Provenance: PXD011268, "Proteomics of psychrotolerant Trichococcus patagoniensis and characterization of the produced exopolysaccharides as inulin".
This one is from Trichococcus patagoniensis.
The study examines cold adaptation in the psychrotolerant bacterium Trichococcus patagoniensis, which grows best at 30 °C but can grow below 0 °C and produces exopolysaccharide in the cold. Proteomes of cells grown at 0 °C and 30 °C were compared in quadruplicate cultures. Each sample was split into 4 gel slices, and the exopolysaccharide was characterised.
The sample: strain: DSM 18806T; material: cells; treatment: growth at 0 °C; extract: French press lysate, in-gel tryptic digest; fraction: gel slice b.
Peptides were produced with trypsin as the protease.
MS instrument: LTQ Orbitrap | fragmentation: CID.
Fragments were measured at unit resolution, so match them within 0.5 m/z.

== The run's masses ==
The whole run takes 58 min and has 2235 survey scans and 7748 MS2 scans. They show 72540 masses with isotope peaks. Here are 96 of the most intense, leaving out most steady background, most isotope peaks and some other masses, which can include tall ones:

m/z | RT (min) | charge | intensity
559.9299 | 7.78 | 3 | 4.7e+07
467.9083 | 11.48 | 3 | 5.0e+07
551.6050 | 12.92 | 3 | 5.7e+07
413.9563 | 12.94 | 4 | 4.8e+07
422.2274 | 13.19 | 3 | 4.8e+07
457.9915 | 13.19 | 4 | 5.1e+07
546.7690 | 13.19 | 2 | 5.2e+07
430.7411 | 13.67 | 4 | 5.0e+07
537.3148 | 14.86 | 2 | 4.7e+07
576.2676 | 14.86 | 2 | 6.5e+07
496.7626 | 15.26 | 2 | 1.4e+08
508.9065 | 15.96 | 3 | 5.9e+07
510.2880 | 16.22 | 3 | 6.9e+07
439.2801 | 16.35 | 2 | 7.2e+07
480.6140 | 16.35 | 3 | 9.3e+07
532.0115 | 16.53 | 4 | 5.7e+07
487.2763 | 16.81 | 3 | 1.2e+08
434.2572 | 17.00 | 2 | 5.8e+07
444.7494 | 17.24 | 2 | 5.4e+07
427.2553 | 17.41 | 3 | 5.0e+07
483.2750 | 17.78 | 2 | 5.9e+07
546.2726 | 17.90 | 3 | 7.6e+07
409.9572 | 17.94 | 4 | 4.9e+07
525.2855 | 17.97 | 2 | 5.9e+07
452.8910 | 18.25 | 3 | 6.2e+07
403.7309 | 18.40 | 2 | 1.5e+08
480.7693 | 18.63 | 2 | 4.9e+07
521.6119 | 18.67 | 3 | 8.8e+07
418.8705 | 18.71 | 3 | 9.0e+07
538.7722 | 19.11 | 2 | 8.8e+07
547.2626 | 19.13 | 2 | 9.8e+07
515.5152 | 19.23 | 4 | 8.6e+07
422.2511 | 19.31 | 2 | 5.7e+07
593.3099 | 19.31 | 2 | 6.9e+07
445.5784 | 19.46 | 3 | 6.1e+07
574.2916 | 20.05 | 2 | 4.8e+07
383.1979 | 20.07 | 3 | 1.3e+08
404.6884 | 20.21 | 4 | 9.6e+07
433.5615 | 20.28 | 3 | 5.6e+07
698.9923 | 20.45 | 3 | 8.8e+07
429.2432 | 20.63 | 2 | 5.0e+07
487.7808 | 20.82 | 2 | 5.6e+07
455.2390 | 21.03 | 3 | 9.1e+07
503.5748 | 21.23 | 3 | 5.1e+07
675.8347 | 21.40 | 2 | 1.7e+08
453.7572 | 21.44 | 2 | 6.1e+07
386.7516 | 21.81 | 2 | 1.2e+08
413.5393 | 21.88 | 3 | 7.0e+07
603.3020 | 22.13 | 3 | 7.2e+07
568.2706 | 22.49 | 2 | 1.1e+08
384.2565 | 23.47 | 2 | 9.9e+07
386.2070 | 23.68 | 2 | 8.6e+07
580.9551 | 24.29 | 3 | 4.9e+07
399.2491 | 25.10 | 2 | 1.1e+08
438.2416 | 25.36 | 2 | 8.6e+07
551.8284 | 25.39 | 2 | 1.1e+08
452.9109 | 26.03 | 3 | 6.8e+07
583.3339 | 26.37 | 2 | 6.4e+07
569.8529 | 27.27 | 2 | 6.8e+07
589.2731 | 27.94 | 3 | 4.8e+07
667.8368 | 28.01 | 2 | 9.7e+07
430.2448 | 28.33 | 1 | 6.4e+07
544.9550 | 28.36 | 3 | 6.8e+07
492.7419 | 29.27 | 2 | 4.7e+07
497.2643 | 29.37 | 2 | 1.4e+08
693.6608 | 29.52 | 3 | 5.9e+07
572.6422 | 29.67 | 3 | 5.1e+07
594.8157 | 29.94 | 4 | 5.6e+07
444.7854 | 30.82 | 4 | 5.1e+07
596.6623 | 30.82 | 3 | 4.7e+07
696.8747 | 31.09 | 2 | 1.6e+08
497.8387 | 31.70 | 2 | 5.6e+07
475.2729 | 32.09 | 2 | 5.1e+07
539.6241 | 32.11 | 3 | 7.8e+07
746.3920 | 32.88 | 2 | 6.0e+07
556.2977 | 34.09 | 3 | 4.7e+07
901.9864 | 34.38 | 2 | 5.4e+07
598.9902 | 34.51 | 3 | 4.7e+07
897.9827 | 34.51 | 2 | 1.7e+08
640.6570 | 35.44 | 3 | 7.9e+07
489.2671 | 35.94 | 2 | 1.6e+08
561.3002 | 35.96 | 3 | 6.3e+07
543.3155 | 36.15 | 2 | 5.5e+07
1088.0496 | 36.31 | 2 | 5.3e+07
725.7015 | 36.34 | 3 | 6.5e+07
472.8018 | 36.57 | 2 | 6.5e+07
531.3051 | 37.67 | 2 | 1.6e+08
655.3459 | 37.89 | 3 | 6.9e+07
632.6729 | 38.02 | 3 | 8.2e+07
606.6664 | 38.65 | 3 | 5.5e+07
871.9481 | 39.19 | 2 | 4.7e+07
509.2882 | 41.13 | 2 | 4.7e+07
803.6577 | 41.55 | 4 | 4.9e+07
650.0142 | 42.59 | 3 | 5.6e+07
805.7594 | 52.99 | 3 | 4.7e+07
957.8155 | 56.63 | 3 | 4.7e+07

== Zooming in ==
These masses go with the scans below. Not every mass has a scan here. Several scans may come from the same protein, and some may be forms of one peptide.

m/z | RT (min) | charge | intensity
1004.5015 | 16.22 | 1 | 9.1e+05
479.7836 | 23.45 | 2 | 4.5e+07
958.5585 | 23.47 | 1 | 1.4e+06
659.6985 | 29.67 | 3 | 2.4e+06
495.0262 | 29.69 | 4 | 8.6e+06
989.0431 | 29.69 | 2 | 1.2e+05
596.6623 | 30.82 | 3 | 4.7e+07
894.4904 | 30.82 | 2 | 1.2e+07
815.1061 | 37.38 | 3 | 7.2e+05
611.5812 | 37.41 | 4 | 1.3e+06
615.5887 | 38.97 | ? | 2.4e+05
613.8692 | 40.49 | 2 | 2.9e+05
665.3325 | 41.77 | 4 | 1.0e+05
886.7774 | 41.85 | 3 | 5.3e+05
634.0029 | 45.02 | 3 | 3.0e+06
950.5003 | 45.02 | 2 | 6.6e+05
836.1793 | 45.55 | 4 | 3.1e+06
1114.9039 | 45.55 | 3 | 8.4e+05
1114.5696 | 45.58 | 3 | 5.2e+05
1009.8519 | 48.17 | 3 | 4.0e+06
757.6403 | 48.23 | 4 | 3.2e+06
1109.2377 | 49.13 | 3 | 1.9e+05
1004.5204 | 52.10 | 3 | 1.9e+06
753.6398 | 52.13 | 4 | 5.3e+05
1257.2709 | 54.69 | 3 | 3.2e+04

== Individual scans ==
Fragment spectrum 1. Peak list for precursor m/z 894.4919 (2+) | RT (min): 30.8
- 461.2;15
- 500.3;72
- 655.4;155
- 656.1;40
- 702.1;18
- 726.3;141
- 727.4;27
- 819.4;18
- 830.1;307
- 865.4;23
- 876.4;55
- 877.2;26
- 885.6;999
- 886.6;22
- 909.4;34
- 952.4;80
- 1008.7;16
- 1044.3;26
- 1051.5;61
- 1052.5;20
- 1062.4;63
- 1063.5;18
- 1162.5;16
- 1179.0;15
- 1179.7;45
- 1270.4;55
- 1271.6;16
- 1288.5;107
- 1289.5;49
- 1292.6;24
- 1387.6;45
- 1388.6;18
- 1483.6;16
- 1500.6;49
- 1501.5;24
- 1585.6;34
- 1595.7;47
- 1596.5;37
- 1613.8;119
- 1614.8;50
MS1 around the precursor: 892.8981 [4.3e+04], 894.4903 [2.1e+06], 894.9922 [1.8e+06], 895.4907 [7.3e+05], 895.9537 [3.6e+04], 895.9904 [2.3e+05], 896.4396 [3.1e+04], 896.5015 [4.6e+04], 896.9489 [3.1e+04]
Identified fragments:
500.3	y4+
726.3	y6+
655.4	y11++
830.1	y14++
1062.4	b9+
1288.5	b11+
1387.6	b12+
1500.6	b13+
1613.8	b14+
865.4	y7-NH3+
952.4	y8-NH3+
1051.5	y9-NH3+
1179.7	y10-NH3+
1044.3	b9-H2O+
1270.4	b11-H2O+
1483.6	b13-NH3+
1595.7	b14-H2O+
885.6	p-H2O++
727.4	y6+ isotope
1052.5	y9-NH3+ isotope
1063.5	b9+ isotope
1289.5	b11+ isotope
1388.6	b12+ isotope
1501.5	b13+ isotope
1596.5	b14-H2O+ isotope
1614.8	b14+ isotope
Top hit: EGYELQVSRPEVIIR
Conf.: 99%
Lower-ranked matches: nothing close

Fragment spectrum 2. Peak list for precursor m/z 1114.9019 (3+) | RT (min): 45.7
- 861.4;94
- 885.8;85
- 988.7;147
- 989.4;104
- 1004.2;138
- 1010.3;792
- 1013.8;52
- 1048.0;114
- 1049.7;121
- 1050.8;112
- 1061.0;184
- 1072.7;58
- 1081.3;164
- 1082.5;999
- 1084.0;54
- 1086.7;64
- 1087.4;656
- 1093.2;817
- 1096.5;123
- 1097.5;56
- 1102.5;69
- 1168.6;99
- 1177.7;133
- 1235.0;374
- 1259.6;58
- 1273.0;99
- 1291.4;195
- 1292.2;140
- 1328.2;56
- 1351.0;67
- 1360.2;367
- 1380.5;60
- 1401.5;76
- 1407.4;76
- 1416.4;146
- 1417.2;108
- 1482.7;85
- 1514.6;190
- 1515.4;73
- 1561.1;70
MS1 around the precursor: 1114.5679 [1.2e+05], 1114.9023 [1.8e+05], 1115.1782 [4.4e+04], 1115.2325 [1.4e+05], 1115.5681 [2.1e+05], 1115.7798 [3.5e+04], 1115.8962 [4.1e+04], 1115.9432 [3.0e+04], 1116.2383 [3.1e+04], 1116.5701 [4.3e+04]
Identified fragments:
861.4	y8+
1177.7	y21++
1235.0	y22++
1360.2	y24++
1514.6	y27++
1010.3	y27+++
1048.0	y28+++
988.7	b9+
1084.0	b19++
1259.6	y12-H2O+
1168.6	y21-H2O++
Top hit: EALPVLHIDEPTLQM[Oxidation]TFLTNNSPFAGREGK at M+1
Conf.: 80%
Lower-ranked matches: nothing close

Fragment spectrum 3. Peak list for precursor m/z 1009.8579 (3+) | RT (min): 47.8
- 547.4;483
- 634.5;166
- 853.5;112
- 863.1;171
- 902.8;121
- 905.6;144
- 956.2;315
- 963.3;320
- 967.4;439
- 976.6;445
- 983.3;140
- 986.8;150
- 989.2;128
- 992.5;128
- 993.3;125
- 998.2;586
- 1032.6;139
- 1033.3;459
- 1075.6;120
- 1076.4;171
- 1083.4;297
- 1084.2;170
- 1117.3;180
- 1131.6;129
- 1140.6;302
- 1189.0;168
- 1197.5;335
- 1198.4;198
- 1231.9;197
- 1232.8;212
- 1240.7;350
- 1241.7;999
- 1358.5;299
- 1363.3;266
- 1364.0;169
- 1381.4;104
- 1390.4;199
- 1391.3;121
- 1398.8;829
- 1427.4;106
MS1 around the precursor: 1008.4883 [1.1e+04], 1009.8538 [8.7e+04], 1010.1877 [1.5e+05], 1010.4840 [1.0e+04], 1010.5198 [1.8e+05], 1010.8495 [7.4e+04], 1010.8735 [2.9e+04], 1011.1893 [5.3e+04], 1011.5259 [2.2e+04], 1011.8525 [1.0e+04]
Identified fragments:
547.4	y5+
963.3	y9+
1076.4	y10+
956.2	y17++
905.6	y24+++
1117.3	b10+
902.8	b16++
976.6	b17++
1033.3	b18++
1083.4	b19++
1140.6	b20++
1197.5	b21++
1240.7	b22++
1363.3	b24++
1398.8	b25++
1427.4	b26++
1131.6	b20-H2O++
1231.9	b22-H2O++
Top hit: EALPVLHIDEPTLQM[Oxidation]TFLTNNSPFAGR
Conf.: 90%
Lower-ranked matches: nothing close

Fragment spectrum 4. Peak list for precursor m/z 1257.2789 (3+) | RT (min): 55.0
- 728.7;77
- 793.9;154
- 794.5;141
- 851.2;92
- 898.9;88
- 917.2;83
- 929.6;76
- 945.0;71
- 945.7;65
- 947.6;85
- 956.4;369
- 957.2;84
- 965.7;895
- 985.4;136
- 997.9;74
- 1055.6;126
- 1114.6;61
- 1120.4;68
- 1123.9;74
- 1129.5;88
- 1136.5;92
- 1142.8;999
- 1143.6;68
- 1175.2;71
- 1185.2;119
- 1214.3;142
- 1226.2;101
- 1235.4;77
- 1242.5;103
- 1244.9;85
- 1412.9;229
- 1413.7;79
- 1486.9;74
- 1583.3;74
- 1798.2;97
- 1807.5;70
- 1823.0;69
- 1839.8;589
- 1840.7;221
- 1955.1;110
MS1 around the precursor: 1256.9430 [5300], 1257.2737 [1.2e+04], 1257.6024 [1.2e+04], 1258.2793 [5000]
Identified fragments:
945.7	y8+
1839.8	y16+
1955.1	y17+
1226.2	y21++
985.4	y25+++
1123.9	y28+++
1142.8	y29+++
1214.3	y31+++
965.7	b16++
1129.5	b19++
1583.3	b27++
1798.2	b31++
1823.0	y16-NH3+
956.4	b16-H2O++
1055.6	b18-H2O++
1412.9	y24++ or b24++
1840.7	y16+ isotope
Top hit: EVDGVRC[Carbamidomethyl]EPFERVQIDTPEEYMGSVIETISQR at M+1
Conf.: 85%
Lower-ranked matches: nothing close

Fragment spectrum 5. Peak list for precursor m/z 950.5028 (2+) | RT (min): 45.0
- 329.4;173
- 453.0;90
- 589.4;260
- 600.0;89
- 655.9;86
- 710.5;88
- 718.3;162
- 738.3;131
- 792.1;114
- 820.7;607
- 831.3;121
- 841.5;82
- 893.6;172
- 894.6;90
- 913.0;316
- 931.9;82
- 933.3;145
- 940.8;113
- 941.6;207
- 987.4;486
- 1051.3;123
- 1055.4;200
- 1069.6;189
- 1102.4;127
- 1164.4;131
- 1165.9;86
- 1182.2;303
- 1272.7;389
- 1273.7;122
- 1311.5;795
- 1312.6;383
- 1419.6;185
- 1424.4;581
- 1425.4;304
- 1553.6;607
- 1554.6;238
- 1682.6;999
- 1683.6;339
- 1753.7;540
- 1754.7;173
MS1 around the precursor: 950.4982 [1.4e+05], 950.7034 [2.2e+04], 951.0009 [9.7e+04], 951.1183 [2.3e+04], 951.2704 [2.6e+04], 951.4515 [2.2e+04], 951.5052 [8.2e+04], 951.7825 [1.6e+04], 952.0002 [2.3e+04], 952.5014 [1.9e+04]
Identified fragments:
589.4	y5+
718.3	y6+
831.3	y7+
987.4	y8+
1102.4	y9+
1272.7	y11+
1419.6	y12+
710.5	y12++
792.1	y13++
820.7	y14++
1069.6	b9+
1182.2	b10+
1311.5	b11+
1424.4	b12+
1553.6	b13+
1682.6	b14+
1753.7	b15+
1051.3	b9-H2O+
1164.4	b10-H2O+
453.0	a4+
941.6	p-H2O++
1273.7	y11+ isotope
1312.6	b11+ isotope
1425.4	b12+ isotope
1554.6	b13+ isotope
1683.6	b14+ isotope
1754.7	b15+ isotope
Top hit: LFGYFGLDRIEIEEAK
Conf.: 99%
Lower-ranked matches: nothing close

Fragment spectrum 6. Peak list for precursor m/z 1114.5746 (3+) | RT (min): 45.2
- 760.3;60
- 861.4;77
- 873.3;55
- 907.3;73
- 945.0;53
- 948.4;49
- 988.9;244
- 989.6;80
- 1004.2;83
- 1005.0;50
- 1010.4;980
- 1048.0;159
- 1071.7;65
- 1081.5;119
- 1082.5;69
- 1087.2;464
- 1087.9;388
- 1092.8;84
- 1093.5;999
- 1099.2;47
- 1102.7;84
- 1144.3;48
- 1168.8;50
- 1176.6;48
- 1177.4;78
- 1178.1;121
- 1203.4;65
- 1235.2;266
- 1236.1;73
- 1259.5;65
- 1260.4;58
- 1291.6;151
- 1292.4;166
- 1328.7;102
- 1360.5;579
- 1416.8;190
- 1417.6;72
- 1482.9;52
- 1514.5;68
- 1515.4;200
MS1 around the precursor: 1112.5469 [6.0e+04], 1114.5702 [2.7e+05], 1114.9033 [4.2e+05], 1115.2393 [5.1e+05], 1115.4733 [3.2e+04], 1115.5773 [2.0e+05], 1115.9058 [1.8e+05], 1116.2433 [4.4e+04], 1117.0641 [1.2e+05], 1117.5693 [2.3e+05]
Identified fragments:
861.4	y8+
1176.6	y11+
1177.4	y21++
1235.2	y22++
1291.6	y23++
1360.5	y24++
907.3	y24+++
1416.8	y25++
945.0	y25+++
1010.4	y27+++
1048.0	y28+++
1071.7	y29+++
760.3	b7+
1004.2	b27+++ or y27-H2O+++
Top hit: EALPVLHIDEPTLQM[Oxidation]TFLTNNSPFAGREGK
Conf.: 90%
Lower-ranked matches: nothing close

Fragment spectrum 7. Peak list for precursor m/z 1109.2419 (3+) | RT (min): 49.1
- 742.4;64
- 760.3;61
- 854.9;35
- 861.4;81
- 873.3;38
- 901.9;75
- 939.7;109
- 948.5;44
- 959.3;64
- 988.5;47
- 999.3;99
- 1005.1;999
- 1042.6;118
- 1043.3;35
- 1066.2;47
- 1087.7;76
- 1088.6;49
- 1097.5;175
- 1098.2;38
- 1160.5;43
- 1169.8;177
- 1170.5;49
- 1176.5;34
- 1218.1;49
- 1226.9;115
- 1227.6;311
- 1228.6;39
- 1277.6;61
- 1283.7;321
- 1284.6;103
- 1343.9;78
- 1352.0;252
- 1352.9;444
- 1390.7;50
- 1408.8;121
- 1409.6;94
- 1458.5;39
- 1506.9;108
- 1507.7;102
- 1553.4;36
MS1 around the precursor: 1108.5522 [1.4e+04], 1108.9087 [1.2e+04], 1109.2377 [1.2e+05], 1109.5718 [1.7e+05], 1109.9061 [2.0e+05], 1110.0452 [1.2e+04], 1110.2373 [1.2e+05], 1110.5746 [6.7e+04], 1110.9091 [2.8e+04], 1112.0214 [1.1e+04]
Compared with scan 6, the neutral mass is about 16.00 Da lighter. The peaks in common include scan 6's b7+, y8+ and y11+. Moved by the same mass, divided by the ion's charge: scan 6's y21++ to 1169.8, y22++ to 1227.6, y23++ to 1283.7, y24++ to 1352.0, y24+++ to 901.9.
Identified fragments:
861.4	y8+
948.5	y9+
1176.5	y11+
1277.6	y12+
1169.8	y21++
1227.6	y22++
1283.7	y23++
1352.0	y24++
901.9	y24+++
1408.8	y25++
939.7	y25+++
1458.5	y26++
1506.9	y27++
1005.1	y27+++
1042.6	y28+++
760.3	b7+
988.5	b9+
1160.5	y21-H2O++
1218.1	y22-H2O++
742.4	b7-H2O+
Top hit: EALPVLHIDEPTLQMTFLTNNSPFAGREGK
Conf.: 90%
Lower-ranked matches: nothing close

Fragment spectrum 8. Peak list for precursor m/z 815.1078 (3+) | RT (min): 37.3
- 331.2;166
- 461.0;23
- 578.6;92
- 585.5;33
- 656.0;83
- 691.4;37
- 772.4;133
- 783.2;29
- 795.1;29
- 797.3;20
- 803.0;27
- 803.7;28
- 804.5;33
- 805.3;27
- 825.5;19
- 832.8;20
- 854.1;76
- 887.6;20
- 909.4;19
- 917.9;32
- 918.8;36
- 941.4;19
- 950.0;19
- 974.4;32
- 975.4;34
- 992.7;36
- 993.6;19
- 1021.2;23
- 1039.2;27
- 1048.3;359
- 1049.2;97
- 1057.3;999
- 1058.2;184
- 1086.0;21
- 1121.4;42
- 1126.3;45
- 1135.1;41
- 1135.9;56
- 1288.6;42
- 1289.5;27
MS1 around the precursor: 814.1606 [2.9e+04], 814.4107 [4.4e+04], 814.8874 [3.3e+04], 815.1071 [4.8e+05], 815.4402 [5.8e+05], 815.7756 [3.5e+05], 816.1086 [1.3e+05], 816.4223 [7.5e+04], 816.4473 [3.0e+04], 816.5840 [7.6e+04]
Identified fragments:
331.2	y3+
578.6	y10++
691.4	y12++
656.0	y17+++
772.4	y20+++
1288.6	b11+
1057.3	b18++
1135.1	b20++
1126.3	b20-H2O++
1289.5	b11+ isotope
Top hit: EGYELQVSRPEVIIREVDGVR
Conf.: 90%
Lower-ranked matches: nothing close

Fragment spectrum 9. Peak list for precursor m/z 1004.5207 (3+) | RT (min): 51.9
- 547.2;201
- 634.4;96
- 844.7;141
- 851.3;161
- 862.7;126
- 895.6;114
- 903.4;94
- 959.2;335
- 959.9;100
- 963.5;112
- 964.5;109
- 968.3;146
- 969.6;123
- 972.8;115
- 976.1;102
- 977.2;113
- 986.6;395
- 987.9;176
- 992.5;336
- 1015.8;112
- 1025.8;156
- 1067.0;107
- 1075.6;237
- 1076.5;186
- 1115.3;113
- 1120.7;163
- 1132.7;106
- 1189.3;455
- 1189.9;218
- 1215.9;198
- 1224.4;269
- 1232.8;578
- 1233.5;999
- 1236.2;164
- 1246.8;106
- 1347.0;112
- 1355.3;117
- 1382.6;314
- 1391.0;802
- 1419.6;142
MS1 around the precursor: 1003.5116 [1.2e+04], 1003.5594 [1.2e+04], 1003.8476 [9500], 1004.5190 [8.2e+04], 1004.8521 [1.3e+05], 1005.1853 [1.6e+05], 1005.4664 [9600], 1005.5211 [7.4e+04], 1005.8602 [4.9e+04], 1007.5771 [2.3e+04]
Against scan 3, this peptide measures about 16.01 Da lighter. The peaks in common include that scan's y5+ and y9+. Moved by the same mass, divided by the ion's charge: scan 3's b17++ to 968.3, b19++ to 1075.6, b20++ to 1132.7, b21++ to 1189.3, b24++ to 1355.3.
Identified fragments:
547.2	y5+
634.4	y6+
963.5	y9+
844.7	b15++
968.3	b17++
1075.6	b19++
1132.7	b20++
1189.3	b21++
1233.5	b22++
1355.3	b24++
1391.0	b25++
1419.6	b26++
Top hit: EALPVLHIDEPTLQMTFLTNNSPFAGR
Conf.: 90%
Lower-ranked matches: nothing close

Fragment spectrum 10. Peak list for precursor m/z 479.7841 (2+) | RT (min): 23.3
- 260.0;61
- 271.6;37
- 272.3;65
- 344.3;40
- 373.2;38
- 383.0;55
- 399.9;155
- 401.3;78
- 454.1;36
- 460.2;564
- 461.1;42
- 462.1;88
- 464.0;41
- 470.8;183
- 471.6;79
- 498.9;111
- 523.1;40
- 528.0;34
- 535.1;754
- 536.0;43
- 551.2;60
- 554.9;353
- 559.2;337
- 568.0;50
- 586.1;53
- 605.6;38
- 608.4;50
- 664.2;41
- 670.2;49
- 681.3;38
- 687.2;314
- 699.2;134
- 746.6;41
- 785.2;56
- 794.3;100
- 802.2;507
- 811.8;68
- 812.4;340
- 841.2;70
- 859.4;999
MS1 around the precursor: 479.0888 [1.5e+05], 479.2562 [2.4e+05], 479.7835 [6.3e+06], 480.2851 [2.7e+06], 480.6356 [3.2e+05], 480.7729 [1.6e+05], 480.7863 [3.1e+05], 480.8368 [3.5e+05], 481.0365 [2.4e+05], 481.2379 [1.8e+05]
Identified fragments:
260.0	y2+
373.2	y3+
460.2	y4+
559.2	y5+
687.2	y6+
802.2	y7+
859.4	y8+
399.9	b4+
498.9	b5+
586.1	b6+
699.2	b7+
812.4	b8+
670.2	y6-NH3+
785.2	y7-NH3+
383.0	b4-NH3+
568.0	b6-H2O+
681.3	b7-H2O+
794.3	b8-H2O+
470.8	p-H2O++
461.1	y4+ isotope
Top hit: VGDQVSLLK
Conf.: 99%
Lower-ranked matches: nothing close

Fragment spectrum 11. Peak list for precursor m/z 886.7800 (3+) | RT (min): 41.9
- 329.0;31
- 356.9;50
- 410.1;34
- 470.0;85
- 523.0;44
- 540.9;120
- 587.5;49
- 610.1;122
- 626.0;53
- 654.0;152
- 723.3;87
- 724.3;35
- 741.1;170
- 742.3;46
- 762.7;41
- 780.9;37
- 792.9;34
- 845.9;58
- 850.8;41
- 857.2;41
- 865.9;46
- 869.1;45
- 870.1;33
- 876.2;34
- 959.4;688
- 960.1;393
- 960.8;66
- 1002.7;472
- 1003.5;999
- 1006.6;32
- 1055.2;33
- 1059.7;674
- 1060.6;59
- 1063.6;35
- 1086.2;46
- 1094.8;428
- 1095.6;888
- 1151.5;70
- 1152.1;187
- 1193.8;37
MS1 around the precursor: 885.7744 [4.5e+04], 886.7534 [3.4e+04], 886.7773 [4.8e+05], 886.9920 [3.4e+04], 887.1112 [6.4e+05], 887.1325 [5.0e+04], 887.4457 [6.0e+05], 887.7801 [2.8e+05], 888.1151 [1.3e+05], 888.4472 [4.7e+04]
Identified fragments:
792.9	y14++
857.2	y15++
959.4	y17++
1002.7	y18++
1059.7	y19++
1094.8	y20++
1151.5	y21++
356.9	b4+
470.0	b5+
540.9	b6+
654.0	b7+
741.1	b8+
742.3	b8+ isotope
Top hit: AGDLIAISGM[Oxidation]EDIFVGETVTPVDHR
Conf.: 90%
Lower-ranked matches: nothing close

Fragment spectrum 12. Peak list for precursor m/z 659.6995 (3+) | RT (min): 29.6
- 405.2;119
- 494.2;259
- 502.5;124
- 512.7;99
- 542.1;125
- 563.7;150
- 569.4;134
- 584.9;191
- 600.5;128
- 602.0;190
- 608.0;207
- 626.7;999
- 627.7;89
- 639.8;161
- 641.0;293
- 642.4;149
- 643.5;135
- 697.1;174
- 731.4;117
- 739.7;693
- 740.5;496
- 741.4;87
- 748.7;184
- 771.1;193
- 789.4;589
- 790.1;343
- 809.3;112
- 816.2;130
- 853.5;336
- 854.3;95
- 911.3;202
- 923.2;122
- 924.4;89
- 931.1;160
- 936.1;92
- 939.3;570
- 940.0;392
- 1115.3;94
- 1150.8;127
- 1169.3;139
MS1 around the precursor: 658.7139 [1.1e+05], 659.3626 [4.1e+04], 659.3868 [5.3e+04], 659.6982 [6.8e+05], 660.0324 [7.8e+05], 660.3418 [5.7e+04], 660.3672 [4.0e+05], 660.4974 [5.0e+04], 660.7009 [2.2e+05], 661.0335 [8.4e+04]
Identified fragments:
809.3	y7+
405.2	y7++
639.8	y11++
739.7	y13++
789.4	y14++
853.5	y15++
911.3	y16++
608.0	y16+++
939.3	y17++
626.7	y17+++
584.9	b11++
569.4	y15+++ or b6-NH3+
Top hit: VGDQVSLLKLDGTSKNFR
Conf.: 99%
Lower-ranked matches: nothing close

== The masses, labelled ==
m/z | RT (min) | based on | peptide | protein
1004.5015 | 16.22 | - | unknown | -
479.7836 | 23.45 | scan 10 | VGDQVSLLK | bipA
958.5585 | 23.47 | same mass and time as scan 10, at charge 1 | VGDQVSLLK | bipA
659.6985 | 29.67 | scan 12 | VGDQVSLLKLDGTSKNFR | bipA
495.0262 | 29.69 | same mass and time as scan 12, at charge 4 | VGDQVSLLKLDGTSKNFR | bipA
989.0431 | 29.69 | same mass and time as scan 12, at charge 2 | VGDQVSLLKLDGTSKNFR | bipA
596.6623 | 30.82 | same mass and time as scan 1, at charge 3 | EGYELQVSRPEVIIR | bipA
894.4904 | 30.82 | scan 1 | EGYELQVSRPEVIIR | bipA
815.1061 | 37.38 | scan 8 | EGYELQVSRPEVIIREVDGVR | bipA
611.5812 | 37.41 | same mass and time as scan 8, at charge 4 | EGYELQVSRPEVIIREVDGVR | bipA
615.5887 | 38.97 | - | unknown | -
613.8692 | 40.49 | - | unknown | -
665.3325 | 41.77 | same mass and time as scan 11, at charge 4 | AGDLIAISGM[Oxidation]EDIFVGETVTPVDHR | bipA
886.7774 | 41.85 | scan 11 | AGDLIAISGM[Oxidation]EDIFVGETVTPVDHR | bipA
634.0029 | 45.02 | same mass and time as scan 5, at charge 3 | LFGYFGLDRIEIEEAK | bipA
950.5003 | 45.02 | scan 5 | LFGYFGLDRIEIEEAK | bipA
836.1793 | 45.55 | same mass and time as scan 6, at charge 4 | EALPVLHIDEPTLQM[Oxidation]TFLTNNSPFAGREGK | bipA
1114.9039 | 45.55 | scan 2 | EALPVLHIDEPTLQM[Oxidation]TFLTNNSPFAGREGK at M+1 (uncertain) | bipA, if the peptide is right
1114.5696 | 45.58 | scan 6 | EALPVLHIDEPTLQM[Oxidation]TFLTNNSPFAGREGK | bipA
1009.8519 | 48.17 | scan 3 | EALPVLHIDEPTLQM[Oxidation]TFLTNNSPFAGR | bipA
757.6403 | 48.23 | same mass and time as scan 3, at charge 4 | EALPVLHIDEPTLQM[Oxidation]TFLTNNSPFAGR | bipA
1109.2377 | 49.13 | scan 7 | EALPVLHIDEPTLQMTFLTNNSPFAGREGK | bipA
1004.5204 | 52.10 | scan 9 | EALPVLHIDEPTLQMTFLTNNSPFAGR | bipA
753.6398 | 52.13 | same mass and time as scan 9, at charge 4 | EALPVLHIDEPTLQMTFLTNNSPFAGR | bipA
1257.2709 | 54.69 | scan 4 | EVDGVRC[Carbamidomethyl]EPFERVQIDTPEEYMGSVIETISQR at M+1 | bipA

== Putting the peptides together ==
- Scans 1, 3, 4, 5, 6, 7, 8, 9, 10, 11 and 12: 9 peptides of Large ribosomal subunit assembly factor BipA (bipA, A0A2T5IRC9). These scans cover residues 237-254, 258-328 and 380-426 of its 612 residues. Scan 2 may belong here too.